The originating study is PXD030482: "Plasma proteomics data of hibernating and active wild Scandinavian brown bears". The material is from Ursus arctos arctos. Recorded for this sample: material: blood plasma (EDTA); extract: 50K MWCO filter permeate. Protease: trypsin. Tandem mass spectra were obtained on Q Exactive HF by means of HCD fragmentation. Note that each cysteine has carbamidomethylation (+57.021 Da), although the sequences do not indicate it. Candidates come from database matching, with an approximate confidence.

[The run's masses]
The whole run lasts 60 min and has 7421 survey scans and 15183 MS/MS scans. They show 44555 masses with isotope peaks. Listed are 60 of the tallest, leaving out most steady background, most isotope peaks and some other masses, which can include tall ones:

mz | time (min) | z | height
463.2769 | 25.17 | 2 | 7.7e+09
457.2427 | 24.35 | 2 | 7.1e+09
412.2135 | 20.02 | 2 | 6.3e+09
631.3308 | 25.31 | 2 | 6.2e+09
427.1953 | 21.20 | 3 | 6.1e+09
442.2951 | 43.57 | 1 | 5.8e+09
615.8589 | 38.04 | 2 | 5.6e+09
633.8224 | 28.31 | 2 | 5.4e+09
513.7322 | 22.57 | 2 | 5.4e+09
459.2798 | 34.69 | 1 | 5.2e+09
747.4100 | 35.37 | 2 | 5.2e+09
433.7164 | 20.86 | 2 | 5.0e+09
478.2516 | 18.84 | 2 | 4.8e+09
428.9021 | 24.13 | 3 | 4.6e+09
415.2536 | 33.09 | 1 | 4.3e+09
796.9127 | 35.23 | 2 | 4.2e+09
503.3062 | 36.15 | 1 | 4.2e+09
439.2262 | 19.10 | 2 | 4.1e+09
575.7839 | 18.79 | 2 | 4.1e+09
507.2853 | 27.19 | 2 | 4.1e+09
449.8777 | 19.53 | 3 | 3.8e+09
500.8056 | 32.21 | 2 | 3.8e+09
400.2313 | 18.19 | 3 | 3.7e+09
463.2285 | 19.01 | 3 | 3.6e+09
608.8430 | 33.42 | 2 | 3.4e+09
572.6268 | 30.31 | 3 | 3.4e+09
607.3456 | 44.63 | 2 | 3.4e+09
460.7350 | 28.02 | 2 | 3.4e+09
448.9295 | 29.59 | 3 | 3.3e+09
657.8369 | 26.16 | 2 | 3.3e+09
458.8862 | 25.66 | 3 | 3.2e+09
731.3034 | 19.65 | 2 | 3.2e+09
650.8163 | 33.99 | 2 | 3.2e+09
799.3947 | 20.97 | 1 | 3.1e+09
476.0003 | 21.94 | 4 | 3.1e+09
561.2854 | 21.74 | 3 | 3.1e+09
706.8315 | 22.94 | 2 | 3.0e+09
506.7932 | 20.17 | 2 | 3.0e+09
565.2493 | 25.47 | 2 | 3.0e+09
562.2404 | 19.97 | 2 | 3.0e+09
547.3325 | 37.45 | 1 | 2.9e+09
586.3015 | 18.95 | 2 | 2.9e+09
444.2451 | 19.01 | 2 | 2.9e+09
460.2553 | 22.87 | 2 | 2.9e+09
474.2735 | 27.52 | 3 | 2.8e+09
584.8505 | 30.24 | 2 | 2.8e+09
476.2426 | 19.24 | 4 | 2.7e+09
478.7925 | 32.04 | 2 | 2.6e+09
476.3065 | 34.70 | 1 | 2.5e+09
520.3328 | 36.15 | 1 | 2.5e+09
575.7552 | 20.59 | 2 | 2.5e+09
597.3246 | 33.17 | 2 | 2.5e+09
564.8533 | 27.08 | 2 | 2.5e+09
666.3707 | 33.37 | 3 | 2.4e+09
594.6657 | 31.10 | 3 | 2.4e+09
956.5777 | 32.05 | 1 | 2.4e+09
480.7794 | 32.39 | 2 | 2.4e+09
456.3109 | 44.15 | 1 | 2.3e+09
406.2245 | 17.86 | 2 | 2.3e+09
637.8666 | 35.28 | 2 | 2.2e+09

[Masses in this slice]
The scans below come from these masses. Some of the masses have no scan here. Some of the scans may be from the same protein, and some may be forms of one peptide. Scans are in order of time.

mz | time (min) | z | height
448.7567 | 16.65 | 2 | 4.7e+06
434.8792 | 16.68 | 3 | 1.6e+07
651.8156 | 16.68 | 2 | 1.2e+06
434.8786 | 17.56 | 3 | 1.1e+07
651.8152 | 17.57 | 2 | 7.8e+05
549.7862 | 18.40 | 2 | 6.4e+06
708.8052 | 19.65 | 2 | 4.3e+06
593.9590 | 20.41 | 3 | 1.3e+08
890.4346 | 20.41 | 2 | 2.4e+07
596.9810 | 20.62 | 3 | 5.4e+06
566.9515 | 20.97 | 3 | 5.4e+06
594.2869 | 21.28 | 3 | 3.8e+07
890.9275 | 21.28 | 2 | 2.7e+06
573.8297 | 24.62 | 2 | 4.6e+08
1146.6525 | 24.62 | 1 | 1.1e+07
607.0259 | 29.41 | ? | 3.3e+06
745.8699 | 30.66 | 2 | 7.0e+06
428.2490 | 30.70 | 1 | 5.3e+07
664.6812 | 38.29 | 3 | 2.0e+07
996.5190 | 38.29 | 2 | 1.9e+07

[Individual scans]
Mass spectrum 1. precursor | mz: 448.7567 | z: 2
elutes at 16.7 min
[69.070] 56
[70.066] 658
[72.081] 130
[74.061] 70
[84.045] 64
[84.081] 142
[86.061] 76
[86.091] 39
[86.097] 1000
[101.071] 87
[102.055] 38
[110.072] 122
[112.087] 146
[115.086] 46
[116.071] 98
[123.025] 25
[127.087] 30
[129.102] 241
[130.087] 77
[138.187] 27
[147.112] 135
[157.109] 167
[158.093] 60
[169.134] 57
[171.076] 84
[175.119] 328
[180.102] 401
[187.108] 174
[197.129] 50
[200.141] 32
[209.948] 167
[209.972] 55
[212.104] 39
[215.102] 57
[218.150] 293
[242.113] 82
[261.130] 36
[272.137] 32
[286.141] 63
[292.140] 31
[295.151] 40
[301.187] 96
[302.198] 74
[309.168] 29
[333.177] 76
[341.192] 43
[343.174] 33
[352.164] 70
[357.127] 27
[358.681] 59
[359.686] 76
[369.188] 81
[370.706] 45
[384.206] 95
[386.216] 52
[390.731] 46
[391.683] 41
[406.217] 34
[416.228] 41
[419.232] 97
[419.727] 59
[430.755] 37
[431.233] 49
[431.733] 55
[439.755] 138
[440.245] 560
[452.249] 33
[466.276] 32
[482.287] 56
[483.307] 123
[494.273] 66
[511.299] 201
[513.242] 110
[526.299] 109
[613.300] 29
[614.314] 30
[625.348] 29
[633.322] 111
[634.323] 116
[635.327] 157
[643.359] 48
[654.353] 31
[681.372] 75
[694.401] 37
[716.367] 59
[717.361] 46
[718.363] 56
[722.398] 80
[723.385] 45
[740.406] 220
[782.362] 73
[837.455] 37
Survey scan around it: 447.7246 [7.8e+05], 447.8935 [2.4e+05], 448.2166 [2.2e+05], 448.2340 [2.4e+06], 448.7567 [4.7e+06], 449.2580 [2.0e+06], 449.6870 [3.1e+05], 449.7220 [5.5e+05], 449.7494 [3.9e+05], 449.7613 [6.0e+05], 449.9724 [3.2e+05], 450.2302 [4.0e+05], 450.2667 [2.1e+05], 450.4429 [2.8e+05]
Top hit: RPSGIPNR
Probability correct: 95%
Assignments: {"70.066": "imm(P)", "86.097": "imm(L/I)", "112.087": "imm(R-NH3)", "157.109": "y(1)-H2O", "158.093": "y(1)-NH3", "175.119": "y(1)", "242.113": "int PSG", "272.137": "y(2)-NH3", "341.192": "b(3)", "369.188": "y(3)-NH3", "370.706": "y(7)++", "386.216": "y(3)", "439.755": "p-H2O++", "440.245": "p-NH3++", "452.249": "int PSGIP", "483.307": "a(5)", "494.273": "b(5)-NH3", "511.299": "b(5)", "625.348": "y(6)-H2O", "643.359": "y(6)", "694.401": "a(7)", "722.398": "b(7)", "723.385": "y(7)-NH3", "740.406": "y(7)"}

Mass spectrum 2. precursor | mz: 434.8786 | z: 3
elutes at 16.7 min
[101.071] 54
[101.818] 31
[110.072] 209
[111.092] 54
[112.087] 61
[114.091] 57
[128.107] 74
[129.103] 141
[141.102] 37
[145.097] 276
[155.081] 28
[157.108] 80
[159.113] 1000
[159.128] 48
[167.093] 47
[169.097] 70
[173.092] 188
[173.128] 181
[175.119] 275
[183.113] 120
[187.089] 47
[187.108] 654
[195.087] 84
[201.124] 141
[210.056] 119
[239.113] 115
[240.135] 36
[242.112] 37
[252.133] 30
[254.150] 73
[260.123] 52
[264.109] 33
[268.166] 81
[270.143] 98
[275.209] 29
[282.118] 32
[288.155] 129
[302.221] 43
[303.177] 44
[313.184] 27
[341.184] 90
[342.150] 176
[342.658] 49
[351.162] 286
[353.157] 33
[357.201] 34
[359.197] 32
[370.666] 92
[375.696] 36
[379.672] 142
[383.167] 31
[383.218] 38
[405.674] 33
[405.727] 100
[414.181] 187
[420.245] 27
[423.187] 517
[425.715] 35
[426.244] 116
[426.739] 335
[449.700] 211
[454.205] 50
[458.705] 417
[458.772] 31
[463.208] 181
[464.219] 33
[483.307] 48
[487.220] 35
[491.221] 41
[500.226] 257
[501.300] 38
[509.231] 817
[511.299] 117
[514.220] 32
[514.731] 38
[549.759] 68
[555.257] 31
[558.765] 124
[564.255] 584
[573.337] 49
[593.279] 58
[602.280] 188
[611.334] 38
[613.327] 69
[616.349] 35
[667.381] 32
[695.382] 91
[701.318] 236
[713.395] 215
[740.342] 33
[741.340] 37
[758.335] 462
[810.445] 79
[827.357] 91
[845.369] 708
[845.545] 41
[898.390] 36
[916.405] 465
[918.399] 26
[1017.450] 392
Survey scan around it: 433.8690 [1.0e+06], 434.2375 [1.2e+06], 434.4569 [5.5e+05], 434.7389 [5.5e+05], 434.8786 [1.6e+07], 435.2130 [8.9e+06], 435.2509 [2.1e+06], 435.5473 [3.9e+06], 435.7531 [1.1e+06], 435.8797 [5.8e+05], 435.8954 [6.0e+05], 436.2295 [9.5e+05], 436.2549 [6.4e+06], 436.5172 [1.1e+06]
Top hit: VSVTASGHTCQR
Probability correct: 99%
Assignments: {"101.071": "imm(Q)", "110.072": "imm(H)", "112.087": "imm(R-NH3)", "145.097": "int TA-CO", "155.081": "int TA-H2O", "157.108": "y(1)-H2O", "159.113": "a(2)", "167.093": "int GH-CO", "169.097": "b(2)-H2O", "173.092": "int TA", "173.128": "int VT-CO", "175.119": "y(1)", "183.113": "int VT-H2O", "187.108": "b(2)", "195.087": "int GH", "201.124": "int VT", "239.113": "int HT", "242.112": "int TAS-H2O", "260.123": "int TAS", "264.109": "int SGH-H2O", "268.166": "b(3)-H2O", "270.143": "int SVT-H2O", "282.118": "int SGH", "288.155": "int SVT", "303.177": "y(2)", "351.162": "y(5)++", "353.157": "int ASGH", "370.666": "y(6)-H2O++", "379.672": "y(6)++", "383.167": "int SGHT", "414.181": "y(7)-H2O++", "423.187": "y(7)++", "449.700": "y(8)-H2O++", "458.705": "y(8)++", "463.208": "y(3)", "500.226": "y(9)-H2O++", "509.231": "y(9)++", "549.759": "y(10)-H2O++", "558.765": "y(10)++", "564.255": "y(4)", "593.279": "y(11)-H2O++", "602.280": "y(11)++", "701.318": "y(5)", "758.335": "y(6)", "827.357": "y(7)-H2O", "845.369": "y(7)", "898.390": "y(8)-H2O", "916.405": "y(8)", "1017.450": "y(9)"}

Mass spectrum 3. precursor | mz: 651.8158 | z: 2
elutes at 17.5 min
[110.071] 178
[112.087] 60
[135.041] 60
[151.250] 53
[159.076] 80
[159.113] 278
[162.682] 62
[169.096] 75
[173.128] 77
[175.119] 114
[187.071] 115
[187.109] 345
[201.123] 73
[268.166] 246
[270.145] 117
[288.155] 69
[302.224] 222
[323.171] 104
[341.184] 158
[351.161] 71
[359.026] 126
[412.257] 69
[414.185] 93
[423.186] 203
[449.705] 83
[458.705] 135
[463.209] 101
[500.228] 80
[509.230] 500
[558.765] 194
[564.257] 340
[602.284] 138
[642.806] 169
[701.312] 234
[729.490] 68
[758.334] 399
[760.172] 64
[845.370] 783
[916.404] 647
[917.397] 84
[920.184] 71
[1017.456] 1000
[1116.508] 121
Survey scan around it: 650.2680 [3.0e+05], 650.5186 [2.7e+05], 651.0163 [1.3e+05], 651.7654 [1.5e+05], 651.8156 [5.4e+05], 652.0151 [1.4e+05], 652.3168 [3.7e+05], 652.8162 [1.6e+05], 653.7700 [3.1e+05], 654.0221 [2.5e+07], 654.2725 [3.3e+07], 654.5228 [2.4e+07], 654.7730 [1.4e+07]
The same neutral mass as scan 2, in a different charge state. Recurring here: that scan's y(7), y(7)++, y(8), y(8)++, y(9), y(9)++, y(10)++ and y(11)++.
Top hit: VSVTASGHTCQR
Probability correct: 99%
Assignments: {"110.071": "imm(H)", "112.087": "imm(R-NH3)", "159.076": "int AS", "159.113": "a(2)", "169.096": "b(2)-H2O", "173.128": "int VT-CO", "175.119": "y(1)", "187.109": "b(2)", "201.123": "int VT", "268.166": "b(3)-H2O", "270.145": "int SVT-H2O", "288.155": "int SVT", "414.185": "y(7)-H2O++", "423.186": "y(7)++", "449.705": "y(8)-H2O++", "458.705": "y(8)++", "463.209": "y(3)", "500.228": "y(9)-H2O++", "509.230": "y(9)++", "558.765": "y(10)++", "564.257": "y(4)", "602.284": "y(11)++", "642.806": "p-H2O++", "701.312": "y(5)", "758.334": "y(6)", "845.370": "y(7)", "916.404": "y(8)", "1017.456": "y(9)", "1116.508": "y(10)"}

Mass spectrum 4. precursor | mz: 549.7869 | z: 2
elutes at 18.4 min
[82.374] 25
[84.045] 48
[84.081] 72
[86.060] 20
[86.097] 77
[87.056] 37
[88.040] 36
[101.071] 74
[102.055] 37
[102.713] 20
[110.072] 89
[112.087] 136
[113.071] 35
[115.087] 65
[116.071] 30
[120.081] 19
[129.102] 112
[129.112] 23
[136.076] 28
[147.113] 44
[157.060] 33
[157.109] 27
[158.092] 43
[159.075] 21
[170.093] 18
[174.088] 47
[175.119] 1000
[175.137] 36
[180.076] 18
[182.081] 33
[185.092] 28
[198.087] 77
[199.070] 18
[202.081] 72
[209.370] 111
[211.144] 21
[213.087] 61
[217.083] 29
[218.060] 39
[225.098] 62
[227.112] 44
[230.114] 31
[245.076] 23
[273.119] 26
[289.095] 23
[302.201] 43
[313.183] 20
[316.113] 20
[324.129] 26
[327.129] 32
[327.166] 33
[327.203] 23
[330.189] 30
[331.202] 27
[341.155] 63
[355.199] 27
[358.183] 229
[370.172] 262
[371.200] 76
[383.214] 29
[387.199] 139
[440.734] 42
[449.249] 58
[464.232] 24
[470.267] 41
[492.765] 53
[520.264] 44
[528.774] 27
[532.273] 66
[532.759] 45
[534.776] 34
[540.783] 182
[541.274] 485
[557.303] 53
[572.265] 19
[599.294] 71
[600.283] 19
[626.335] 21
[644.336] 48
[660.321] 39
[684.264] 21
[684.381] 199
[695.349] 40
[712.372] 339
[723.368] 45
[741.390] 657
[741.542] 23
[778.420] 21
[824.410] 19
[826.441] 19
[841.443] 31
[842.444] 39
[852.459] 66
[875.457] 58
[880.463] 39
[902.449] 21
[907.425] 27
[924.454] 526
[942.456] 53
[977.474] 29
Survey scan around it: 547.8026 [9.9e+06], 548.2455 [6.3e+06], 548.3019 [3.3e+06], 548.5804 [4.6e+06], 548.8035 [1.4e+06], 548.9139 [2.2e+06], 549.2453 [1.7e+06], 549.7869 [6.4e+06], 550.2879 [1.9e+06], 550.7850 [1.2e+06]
Top hit: not identified

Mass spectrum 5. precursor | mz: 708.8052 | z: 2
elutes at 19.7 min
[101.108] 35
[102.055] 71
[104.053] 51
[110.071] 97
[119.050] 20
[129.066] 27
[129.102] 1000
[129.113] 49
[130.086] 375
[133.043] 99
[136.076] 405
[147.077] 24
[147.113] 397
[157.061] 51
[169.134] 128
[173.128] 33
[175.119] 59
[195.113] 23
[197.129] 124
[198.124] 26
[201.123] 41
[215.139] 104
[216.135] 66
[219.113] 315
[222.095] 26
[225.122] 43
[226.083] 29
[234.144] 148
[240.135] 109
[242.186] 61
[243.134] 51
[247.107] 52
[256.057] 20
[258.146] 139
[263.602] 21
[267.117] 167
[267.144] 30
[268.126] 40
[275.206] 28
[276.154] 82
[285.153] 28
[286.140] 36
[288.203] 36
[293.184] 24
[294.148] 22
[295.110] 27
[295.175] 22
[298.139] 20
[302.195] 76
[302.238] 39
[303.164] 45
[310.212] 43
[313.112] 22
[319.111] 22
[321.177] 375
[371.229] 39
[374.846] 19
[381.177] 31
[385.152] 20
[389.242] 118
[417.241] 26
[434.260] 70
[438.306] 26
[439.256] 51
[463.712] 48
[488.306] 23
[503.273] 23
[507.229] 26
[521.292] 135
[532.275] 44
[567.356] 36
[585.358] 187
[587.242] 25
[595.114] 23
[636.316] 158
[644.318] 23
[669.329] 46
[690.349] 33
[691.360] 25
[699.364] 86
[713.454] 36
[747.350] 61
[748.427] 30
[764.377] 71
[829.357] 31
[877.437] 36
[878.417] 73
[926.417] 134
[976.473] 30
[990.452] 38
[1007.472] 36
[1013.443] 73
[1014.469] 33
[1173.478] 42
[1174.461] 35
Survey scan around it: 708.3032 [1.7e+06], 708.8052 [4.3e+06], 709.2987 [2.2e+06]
Top hit: ELCSPCHDELR selected as M+1
Probability correct: 90%
Assignments: {"102.055": "a(1)", "110.071": "imm(H)", "129.113": "imm(R)", "133.043": "imm(C(cam))", "175.119": "y(1)", "215.139": "a(2)", "225.122": "b(2)-H2O", "243.134": "b(2)", "288.203": "y(2)", "385.152": "b(3)-H2O", "417.241": "y(3)", "463.712": "y(7)++", "507.229": "y(8)++", "532.275": "y(4)", "587.242": "b(5)", "669.329": "y(5)", "829.357": "y(6)", "926.417": "y(7)", "1013.443": "y(8)", "1173.478": "y(9)"}

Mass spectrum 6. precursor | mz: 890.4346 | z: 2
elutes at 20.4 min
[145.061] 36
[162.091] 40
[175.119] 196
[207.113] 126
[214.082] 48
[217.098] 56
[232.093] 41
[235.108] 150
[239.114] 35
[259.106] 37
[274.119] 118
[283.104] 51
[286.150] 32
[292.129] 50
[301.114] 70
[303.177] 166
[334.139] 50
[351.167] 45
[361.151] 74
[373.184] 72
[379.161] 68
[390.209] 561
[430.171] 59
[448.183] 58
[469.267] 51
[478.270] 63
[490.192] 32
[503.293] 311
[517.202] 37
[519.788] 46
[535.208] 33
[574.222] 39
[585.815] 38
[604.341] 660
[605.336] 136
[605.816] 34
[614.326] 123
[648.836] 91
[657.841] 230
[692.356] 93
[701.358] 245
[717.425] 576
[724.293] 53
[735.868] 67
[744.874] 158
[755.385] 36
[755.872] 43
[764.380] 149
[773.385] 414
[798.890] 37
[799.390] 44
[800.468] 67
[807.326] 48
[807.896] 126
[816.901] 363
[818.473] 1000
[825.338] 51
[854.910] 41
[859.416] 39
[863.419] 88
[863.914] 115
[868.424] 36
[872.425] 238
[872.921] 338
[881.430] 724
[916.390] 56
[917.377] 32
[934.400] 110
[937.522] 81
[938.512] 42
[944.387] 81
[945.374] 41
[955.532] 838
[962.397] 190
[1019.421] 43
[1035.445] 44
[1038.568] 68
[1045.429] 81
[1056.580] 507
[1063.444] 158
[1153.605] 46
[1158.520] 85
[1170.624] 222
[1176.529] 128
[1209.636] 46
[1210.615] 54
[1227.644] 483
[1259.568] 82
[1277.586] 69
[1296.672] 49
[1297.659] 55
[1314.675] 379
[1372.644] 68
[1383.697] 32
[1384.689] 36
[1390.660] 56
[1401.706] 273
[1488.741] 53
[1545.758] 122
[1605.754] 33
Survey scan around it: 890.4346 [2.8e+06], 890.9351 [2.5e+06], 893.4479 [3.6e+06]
Top hit: FSGSSSGNTHTLTISGAR
Probability correct: 99%
Assignments: {"145.061": "int SG", "175.119": "y(1)", "207.113": "a(2)", "214.082": "int SGS-H2O", "217.098": "b(2)-H2O", "232.093": "int SGS", "235.108": "b(2)", "239.114": "int TH", "259.106": "int SGN", "274.119": "b(3)-H2O", "286.150": "y(3)-NH3", "292.129": "b(3)", "303.177": "y(3)", "351.167": "a(4)", "361.151": "b(4)-H2O", "373.184": "y(4)-NH3", "379.161": "b(4)", "390.209": "y(4)", "448.183": "b(5)-H2O", "469.267": "y(9)-H2O++", "478.270": "y(9)++", "503.293": "y(5)", "519.788": "y(10)-H2O++", "585.815": "y(11)++", "604.341": "y(6)", "605.816": "y(12)-NH3++", "614.326": "y(12)++", "648.836": "y(13)-H2O++", "657.841": "y(13)++", "692.356": "y(14)-H2O++", "701.358": "y(14)++", "717.425": "y(7)", "724.293": "b(8)", "735.868": "y(15)-H2O++", "744.874": "y(15)++", "764.380": "y(16)-H2O++", "773.385": "y(16)++", "800.468": "y(8)-H2O", "807.326": "b(9)-H2O", "807.896": "y(17)-H2O++", "816.901": "y(17)++", "818.473": "y(8)", "825.338": "b(9)", "881.430": "p-H2O++", "934.400": "a(10)", "937.522": "y(9)-H2O", "938.512": "y(9)-NH3", "944.387": "b(10)-H2O", "945.374": "b(10)-NH3", "955.532": "y(9)", "962.397": "b(10)", "1035.445": "a(11)", "1038.568": "y(10)-H2O", "1045.429": "b(11)-H2O", "1056.580": "y(10)", "1063.444": "b(11)", "1153.605": "y(11)-NH3", "1158.520": "b(12)-H2O", "1170.624": "y(11)", "1176.529": "b(12)", "1209.636": "y(12)-H2O", "1210.615": "y(12)-NH3", "1227.644": "y(12)", "1259.568": "b(13)-H2O", "1277.586": "b(13)", "1296.672": "y(13)-H2O", "1297.659": "y(13)-NH3", "1314.675": "y(13)", "1372.644": "b(14)-H2O", "1383.697": "y(14)-H2O", "1384.689": "y(14)-NH3", "1390.660": "b(14)", "1401.706": "y(14)", "1488.741": "y(15)", "1545.758": "y(16)", "1605.754": "b(17)"}

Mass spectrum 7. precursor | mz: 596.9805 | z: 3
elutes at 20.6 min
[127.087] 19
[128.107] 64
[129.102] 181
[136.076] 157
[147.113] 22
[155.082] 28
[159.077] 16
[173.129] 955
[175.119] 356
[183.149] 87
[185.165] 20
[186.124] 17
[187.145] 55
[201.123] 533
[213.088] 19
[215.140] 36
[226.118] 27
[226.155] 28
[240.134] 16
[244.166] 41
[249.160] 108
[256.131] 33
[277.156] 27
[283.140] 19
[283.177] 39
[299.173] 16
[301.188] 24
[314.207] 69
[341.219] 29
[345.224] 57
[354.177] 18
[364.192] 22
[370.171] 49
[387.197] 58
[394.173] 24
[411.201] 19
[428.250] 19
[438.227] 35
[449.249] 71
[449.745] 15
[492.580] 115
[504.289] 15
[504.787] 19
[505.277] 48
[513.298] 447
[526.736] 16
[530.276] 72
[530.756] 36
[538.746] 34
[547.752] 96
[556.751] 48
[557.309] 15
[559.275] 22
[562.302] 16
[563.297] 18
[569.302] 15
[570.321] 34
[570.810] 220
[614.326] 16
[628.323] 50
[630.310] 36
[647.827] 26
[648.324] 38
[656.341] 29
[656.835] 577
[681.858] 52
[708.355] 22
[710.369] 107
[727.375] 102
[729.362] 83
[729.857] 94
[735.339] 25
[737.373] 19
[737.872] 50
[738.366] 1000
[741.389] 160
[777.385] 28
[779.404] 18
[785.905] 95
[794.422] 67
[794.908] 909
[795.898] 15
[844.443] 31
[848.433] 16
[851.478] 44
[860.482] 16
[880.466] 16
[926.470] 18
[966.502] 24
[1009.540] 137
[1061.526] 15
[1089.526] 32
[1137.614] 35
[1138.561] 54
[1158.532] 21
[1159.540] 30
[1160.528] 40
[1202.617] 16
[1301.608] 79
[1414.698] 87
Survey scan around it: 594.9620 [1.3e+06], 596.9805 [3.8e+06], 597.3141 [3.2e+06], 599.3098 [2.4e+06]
Top hit: TVIYGDKDRPSGIPDR
Probability correct: 75%
Assignments: {"136.076": "imm(Y)", "173.129": "a(2)", "175.119": "y(1)", "201.123": "b(2)", "213.088": "int PD", "249.160": "int IY-CO", "277.156": "int IY", "314.207": "b(3)", "370.171": "y(3)-NH3", "387.197": "y(3)", "449.249": "y(8)++", "492.580": "y(13)+++", "530.276": "y(14)+++", "557.309": "y(5)", "562.302": "y(10)-NH3++", "563.297": "y(15)+++", "570.810": "y(10)++", "628.323": "y(11)++", "647.827": "y(12)-H2O++", "648.324": "y(12)-NH3++", "656.835": "y(12)++", "729.362": "y(13)-H2O++", "729.857": "y(13)-NH3++", "738.366": "y(13)++", "741.389": "y(7)", "785.905": "y(14)-H2O++", "794.908": "y(14)++", "844.443": "y(15)++", "880.466": "y(8)-NH3"}

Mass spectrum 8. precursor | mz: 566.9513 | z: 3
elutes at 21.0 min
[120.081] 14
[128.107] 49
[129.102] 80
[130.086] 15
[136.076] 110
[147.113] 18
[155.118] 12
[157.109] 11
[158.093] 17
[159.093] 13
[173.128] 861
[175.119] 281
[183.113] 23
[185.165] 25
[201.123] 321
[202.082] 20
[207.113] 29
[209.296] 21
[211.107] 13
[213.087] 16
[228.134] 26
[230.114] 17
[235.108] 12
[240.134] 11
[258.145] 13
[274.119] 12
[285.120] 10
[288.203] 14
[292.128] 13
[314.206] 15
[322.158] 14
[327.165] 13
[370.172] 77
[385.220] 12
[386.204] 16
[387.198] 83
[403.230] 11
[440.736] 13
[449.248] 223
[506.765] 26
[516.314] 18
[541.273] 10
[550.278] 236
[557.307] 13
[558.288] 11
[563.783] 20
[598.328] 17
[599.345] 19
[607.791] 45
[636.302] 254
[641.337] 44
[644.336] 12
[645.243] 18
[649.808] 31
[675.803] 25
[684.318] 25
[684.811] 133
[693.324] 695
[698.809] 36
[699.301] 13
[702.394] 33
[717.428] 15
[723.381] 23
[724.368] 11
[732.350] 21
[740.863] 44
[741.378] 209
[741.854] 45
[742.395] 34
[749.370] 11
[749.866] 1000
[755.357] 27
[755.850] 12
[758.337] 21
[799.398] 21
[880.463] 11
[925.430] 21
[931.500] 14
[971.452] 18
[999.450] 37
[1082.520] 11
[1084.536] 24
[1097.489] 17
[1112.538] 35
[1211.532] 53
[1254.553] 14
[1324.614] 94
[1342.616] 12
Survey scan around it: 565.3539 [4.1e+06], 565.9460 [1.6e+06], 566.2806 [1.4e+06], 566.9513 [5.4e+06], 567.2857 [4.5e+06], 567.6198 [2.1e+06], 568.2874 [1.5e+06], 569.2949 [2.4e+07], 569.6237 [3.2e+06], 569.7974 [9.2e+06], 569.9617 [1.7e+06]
Top hit: TVISGDNDRPSGIPDR
Probability correct: 75%
Assignments: {"157.109": "y(1)-H2O", "158.093": "y(1)-NH3", "173.128": "a(2)", "175.119": "y(1)", "183.113": "b(2)-H2O", "201.123": "b(2)", "213.087": "int PD", "240.134": "int ISG-H2O", "258.145": "int ISG", "314.206": "b(3)", "370.172": "y(3)-NH3", "387.198": "y(3)", "440.736": "y(8)-NH3++", "449.248": "y(8)++", "506.765": "y(9)++", "557.307": "y(5)", "563.783": "y(10)++", "644.336": "y(6)", "649.808": "y(12)++", "684.318": "y(13)-H2O++", "684.811": "y(13)-NH3++", "693.324": "y(13)++", "723.381": "y(7)-H2O", "724.368": "y(7)-NH3", "740.863": "y(14)-H2O++", "749.866": "y(14)++", "799.398": "y(15)++", "880.463": "y(8)-NH3"}

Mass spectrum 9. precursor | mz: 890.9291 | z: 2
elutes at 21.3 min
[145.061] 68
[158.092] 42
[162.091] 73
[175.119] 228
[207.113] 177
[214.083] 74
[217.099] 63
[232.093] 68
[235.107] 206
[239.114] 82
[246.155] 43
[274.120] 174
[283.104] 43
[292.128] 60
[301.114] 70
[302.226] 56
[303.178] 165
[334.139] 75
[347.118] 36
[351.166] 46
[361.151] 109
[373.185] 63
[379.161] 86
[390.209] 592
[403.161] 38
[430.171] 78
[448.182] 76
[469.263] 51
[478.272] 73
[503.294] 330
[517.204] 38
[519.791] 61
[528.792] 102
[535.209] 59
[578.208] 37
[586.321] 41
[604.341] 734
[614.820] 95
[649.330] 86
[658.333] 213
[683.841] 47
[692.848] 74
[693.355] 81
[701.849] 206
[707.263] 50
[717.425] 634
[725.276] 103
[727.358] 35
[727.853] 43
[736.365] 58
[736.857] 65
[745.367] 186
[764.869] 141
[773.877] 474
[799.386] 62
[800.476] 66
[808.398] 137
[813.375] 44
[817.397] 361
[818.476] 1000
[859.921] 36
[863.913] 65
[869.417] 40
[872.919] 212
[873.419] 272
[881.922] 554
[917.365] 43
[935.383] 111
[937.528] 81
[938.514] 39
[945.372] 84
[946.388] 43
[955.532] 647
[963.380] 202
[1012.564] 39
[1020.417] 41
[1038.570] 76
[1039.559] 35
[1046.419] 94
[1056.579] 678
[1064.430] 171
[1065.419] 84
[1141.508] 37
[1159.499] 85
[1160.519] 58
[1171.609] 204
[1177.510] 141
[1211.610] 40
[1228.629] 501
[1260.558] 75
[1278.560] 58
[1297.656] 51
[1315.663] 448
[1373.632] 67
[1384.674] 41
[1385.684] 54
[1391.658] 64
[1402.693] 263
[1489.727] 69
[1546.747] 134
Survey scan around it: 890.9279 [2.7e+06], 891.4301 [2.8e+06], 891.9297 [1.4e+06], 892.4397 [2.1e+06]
Relative to scan 6, this peptide measures about 0.99 Da heavier. Recurring here: scan 6's y(4), y(5), y(6), y(7), y(8), y(9), y(9)++ and y(10). Shifted by that mass: scan 6's b(8) to 725.276, b(10) to 963.380, b(11) to 1064.430, b(12) to 1177.510, b(13) to 1278.560.
Top hit: FSGSSSGN[+0.9840]THTLTISGAR
Probability correct: 99%
Assignments: {"145.061": "int SG", "158.092": "y(1)-NH3", "175.119": "y(1)", "207.113": "a(2)", "214.083": "int SGS-H2O", "217.099": "b(2)-H2O", "232.093": "int SGS", "235.107": "b(2)", "239.114": "int TH", "246.155": "y(2)", "274.120": "b(3)-H2O", "292.128": "b(3)", "303.178": "y(3)", "347.118": "int SSGN[+0.9840]", "351.166": "a(4)", "361.151": "b(4)-H2O", "373.185": "y(4)-NH3", "379.161": "b(4)", "390.209": "y(4)", "448.182": "b(5)-H2O", "469.263": "y(9)-H2O++", "478.272": "y(9)++", "503.294": "y(5)", "519.791": "y(10)-H2O++", "528.792": "y(10)++", "535.209": "b(6)-H2O", "604.341": "y(6)", "614.820": "y(12)++", "649.330": "y(13)-H2O++", "658.333": "y(13)++", "692.848": "y(14)-H2O++", "693.355": "y(14)-H2O++ 13C", "701.849": "y(14)++", "707.263": "b(8)-H2O", "717.425": "y(7)", "725.276": "b(8)", "736.365": "y(15)-H2O++", "736.857": "y(15)-NH3++", "745.367": "y(15)++", "764.869": "y(16)-H2O++", "773.877": "y(16)++", "817.397": "y(17)++", "818.476": "y(8)", "881.922": "p-H2O++", "935.383": "a(10)", "937.528": "y(9)-H2O", "938.514": "y(9)-NH3", "945.372": "b(10)-H2O", "955.532": "y(9)", "963.380": "b(10)", "1038.570": "y(10)-H2O", "1039.559": "y(10)-NH3", "1046.419": "b(11)-H2O", "1056.579": "y(10)", "1064.430": "b(11)", "1159.499": "b(12)-H2O", "1171.609": "y(11)", "1177.510": "b(12)", "1211.610": "y(12)-NH3", "1228.629": "y(12)", "1260.558": "b(13)-H2O", "1278.560": "b(13)", "1297.656": "y(13)-H2O", "1315.663": "y(13)", "1373.632": "b(14)-H2O", "1384.674": "y(14)-H2O", "1385.684": "y(14)-H2O 13C", "1402.693": "y(14)", "1489.727": "y(15)", "1546.747": "y(16)"}

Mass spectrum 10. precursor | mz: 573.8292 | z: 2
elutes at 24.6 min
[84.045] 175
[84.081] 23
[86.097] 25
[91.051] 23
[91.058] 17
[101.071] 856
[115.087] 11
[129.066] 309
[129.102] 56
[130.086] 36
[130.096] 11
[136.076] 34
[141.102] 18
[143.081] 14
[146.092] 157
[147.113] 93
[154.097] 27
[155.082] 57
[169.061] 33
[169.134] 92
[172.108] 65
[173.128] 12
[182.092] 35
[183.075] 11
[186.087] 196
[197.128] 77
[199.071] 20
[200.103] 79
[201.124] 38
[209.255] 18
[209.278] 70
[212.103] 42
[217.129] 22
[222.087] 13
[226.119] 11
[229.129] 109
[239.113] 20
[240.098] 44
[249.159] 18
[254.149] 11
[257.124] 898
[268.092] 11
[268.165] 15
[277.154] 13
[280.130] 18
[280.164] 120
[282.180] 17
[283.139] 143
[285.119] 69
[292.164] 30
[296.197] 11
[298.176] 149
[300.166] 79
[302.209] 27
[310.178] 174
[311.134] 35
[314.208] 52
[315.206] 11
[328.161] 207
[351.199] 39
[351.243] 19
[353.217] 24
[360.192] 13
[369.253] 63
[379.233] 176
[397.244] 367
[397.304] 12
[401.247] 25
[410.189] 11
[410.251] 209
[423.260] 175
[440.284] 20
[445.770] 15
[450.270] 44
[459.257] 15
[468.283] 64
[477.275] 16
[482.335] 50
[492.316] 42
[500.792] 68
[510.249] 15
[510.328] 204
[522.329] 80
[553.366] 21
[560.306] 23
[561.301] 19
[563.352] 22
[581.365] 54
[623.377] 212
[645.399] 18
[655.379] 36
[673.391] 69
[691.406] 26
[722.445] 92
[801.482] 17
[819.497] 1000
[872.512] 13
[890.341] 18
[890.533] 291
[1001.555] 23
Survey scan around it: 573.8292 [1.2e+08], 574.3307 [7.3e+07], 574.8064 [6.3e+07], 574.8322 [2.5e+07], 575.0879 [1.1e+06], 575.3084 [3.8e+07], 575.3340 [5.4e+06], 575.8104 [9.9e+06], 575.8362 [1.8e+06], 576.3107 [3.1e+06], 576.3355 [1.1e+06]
Top hit: AGQAPVTVIYK
Probability correct: 99%
Assignments: {"84.045": "imm(Q-NH3)", "84.081": "imm(K-NH3)", "86.097": "imm(L/I)", "101.071": "a(2)", "129.066": "b(2)", "129.102": "y(1)-H2O", "130.086": "y(1)-NH3", "136.076": "imm(Y)", "147.113": "y(1)", "169.134": "int PV-CO", "172.108": "int QA-CO", "173.128": "int VT-CO", "186.087": "int GQ", "197.128": "int PV", "200.103": "int QA", "201.124": "int VT", "229.129": "a(3)", "239.113": "b(3)-H2O", "240.098": "b(3)-NH3", "249.159": "int IY-CO", "257.124": "b(3)", "268.165": "int APV", "277.154": "int IY", "280.164": "int PVT-H2O", "292.164": "y(2)-H2O", "296.197": "int TVI-H2O", "298.176": "int PVT", "300.166": "a(4)", "310.178": "y(2)", "311.134": "b(4)-NH3", "314.208": "int TVI", "328.161": "b(4)", "397.244": "int PVTV", "401.247": "y(7)-H2O++", "410.251": "y(7)++", "423.260": "y(3)", "445.770": "y(8)++", "500.792": "y(9)-H2O++", "510.328": "int PVTVI", "522.329": "y(4)", "623.377": "y(5)", "673.391": "int PVTVIY", "722.445": "y(6)", "801.482": "y(7)-H2O", "819.497": "y(7)", "890.533": "y(8)"}

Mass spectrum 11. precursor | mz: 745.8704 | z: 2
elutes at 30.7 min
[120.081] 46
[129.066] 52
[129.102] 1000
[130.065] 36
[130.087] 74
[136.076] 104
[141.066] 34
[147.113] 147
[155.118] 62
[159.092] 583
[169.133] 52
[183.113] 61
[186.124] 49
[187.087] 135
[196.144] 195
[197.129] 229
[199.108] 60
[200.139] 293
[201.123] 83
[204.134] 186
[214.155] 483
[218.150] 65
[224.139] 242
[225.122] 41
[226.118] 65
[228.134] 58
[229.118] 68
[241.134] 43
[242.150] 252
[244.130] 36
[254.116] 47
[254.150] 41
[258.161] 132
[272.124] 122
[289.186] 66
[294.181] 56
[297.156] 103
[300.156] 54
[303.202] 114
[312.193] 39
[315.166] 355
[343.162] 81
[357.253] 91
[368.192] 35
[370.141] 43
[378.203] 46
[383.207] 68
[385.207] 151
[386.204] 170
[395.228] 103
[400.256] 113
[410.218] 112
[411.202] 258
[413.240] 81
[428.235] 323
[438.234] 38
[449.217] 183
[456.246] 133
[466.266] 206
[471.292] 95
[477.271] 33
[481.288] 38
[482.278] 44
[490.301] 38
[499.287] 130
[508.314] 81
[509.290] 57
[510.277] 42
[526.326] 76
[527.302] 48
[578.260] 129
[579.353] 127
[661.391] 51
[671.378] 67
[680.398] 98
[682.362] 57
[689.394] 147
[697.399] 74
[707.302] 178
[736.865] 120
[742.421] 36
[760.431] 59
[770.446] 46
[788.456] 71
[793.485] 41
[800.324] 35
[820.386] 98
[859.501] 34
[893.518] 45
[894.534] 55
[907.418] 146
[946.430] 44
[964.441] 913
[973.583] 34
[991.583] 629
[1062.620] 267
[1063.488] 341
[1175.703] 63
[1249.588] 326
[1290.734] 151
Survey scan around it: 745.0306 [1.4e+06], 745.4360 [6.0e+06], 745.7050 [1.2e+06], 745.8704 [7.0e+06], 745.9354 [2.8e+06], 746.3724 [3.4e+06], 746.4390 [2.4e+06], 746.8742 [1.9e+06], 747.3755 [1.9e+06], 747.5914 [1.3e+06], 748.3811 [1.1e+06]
Top hit: QLWVGSIEECAAK
Probability correct: 99%
Assignments: {"129.102": "y(1)-H2O", "130.087": "y(1)-NH3", "147.113": "y(1)", "159.092": "imm(W)", "201.123": "y(2)-NH3", "214.155": "a(2)", "218.150": "y(2)", "224.139": "b(2)-H2O", "225.122": "b(2)-NH3", "226.118": "int VGS-H2O", "242.150": "b(2)", "244.130": "int VGS", "289.186": "y(3)", "410.218": "b(3)-H2O", "411.202": "b(3)-NH3", "449.217": "y(4)", "509.290": "b(4)-H2O", "527.302": "b(4)", "578.260": "y(5)", "707.302": "y(6)", "736.865": "p-H2O++", "820.386": "y(7)", "907.418": "y(8)", "946.430": "y(9)-H2O", "964.441": "y(9)", "1249.588": "y(11)"}
Likely co-fragmented peptide: AKDIAPTLTLYVGK, 2+, precursor 745.44. Ions: b(2) 200.139, y(2) 204.134, y(3) 303.202, b(3) 315.166, y(4) 466.266, b(5) 499.287, y(5) 579.353, y(6) 680.398, y(7) 793.485, y(8) 894.534, y(9) 991.583, y(10) 1062.620, y(11) 1175.703, y(12) 1290.734

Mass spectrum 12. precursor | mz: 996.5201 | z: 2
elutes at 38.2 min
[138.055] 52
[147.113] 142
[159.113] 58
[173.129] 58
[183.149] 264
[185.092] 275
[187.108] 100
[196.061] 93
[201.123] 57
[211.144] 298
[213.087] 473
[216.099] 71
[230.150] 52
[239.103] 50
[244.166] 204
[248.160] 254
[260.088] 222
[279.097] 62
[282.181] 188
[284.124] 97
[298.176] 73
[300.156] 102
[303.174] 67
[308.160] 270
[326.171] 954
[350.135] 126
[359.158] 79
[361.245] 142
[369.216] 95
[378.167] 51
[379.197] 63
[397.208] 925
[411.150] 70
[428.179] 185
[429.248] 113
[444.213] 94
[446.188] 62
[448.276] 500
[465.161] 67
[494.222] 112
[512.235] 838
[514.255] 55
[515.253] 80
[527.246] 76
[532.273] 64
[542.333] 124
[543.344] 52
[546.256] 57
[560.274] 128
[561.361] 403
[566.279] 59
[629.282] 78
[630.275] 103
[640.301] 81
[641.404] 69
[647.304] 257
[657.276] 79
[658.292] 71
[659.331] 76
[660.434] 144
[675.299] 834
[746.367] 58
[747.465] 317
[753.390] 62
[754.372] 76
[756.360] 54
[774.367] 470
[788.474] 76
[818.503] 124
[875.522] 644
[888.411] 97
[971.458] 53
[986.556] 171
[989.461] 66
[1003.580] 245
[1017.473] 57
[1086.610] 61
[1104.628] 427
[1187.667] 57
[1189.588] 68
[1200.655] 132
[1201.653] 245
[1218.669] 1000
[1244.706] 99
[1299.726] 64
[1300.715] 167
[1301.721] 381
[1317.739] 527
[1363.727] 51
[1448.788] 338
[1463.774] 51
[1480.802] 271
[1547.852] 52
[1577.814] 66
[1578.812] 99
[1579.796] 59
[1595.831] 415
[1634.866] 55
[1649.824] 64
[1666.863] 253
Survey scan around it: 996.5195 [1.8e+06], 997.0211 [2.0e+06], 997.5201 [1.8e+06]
Top hit: DPLADYVNTQGASVLSLTK
Probability correct: 99%
Assignments: {"147.113": "y(1)", "159.113": "int SV-CO", "173.129": "int LS-CO", "183.149": "int PL-CO", "185.092": "a(2)", "187.108": "int SV", "201.123": "int LS", "211.144": "int PL", "213.087": "b(2)", "216.099": "int NT", "230.150": "y(2)-H2O", "248.160": "y(2)", "279.097": "int DY", "282.181": "int PLA", "298.176": "a(3)", "300.156": "int LAD", "308.160": "b(3)-H2O", "326.171": "b(3)", "350.135": "int ADY", "361.245": "y(3)", "369.216": "a(4)", "378.167": "int DYV", "379.197": "b(4)-H2O", "397.208": "b(4)", "448.276": "y(4)", "494.222": "b(5)-H2O", "512.235": "b(5)", "560.274": "int PLADY", "561.361": "y(5)", "647.304": "a(6)", "660.434": "y(6)", "675.299": "b(6)", "747.465": "y(7)", "756.360": "b(7)-H2O", "774.367": "b(7)", "818.503": "y(8)", "875.522": "y(9)", "888.411": "b(8)", "986.556": "y(10)-NH3", "989.461": "b(9)", "1003.580": "y(10)", "1086.610": "y(11)-H2O", "1104.628": "y(11)", "1200.655": "y(12)-H2O", "1201.653": "y(12)-NH3", "1218.669": "y(12)", "1299.726": "y(13)-H2O", "1300.715": "y(13)-NH3", "1317.739": "y(13)", "1463.774": "y(14)-NH3", "1480.802": "y(14)", "1577.814": "y(15)-H2O", "1578.812": "y(15)-NH3", "1595.831": "y(15)", "1666.863": "y(16)"}

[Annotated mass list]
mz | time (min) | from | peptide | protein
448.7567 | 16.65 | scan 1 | RPSGIPNR | Ig-like domain-containing protein (A0A452SXG8)
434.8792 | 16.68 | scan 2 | VSVTASGHTCQR | PLG
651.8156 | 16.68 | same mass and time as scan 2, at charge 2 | VSVTASGHTCQR | PLG
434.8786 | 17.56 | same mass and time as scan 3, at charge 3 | VSVTASGHTCQR | PLG
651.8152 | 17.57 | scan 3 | VSVTASGHTCQR | PLG
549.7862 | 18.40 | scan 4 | unlabelled | -
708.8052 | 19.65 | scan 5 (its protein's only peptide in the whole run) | ELCSPCHDELR selected as M+1 | QSOX1 (rests on one peptide)
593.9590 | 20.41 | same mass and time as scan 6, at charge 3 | FSGSSSGNTHTLTISGAR | Ig-like domain-containing protein (A0A452SXG8)
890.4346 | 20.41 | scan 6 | FSGSSSGNTHTLTISGAR | Ig-like domain-containing protein (A0A452SXG8)
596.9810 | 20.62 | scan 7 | TVIYGDKDRPSGIPDR (uncertain) | -
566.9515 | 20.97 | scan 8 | TVISGDNDRPSGIPDR (uncertain) | -
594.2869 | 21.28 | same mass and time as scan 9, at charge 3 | FSGSSSGN[+0.9840]THTLTISGAR | Ig-like domain-containing protein (A0A452SXG8)
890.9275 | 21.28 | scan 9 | FSGSSSGN[+0.9840]THTLTISGAR | Ig-like domain-containing protein (A0A452SXG8)
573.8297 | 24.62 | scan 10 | AGQAPVTVIYK | Ig-like domain-containing protein (A0A452SXG8)
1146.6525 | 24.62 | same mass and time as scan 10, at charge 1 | AGQAPVTVIYK | Ig-like domain-containing protein (A0A452SXG8)
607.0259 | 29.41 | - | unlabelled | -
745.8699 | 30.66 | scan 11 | QLWVGSIEECAAK | PLG
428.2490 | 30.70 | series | likely an ethoxylated polymer, one of a series with steps of C2H4O | -
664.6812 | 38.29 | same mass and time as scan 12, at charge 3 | DPLADYVNTQGASVLSLTK | PLG
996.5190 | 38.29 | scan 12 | DPLADYVNTQGASVLSLTK | PLG

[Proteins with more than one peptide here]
- Scans 1, 6, 9 and 10: 3 peptides of Ig-like domain-containing protein (A0A452SXG8, Ursus maritimus). These scans cover residues 58-68 and 72-97 of its 194 residues.
- Scans 2, 3, 11 and 12: 3 peptides of Plasminogen (PLG, A0A452U5Q3, Ursus maritimus). These scans cover residues 20-38, 40-52 and 287-298 of its 812 residues.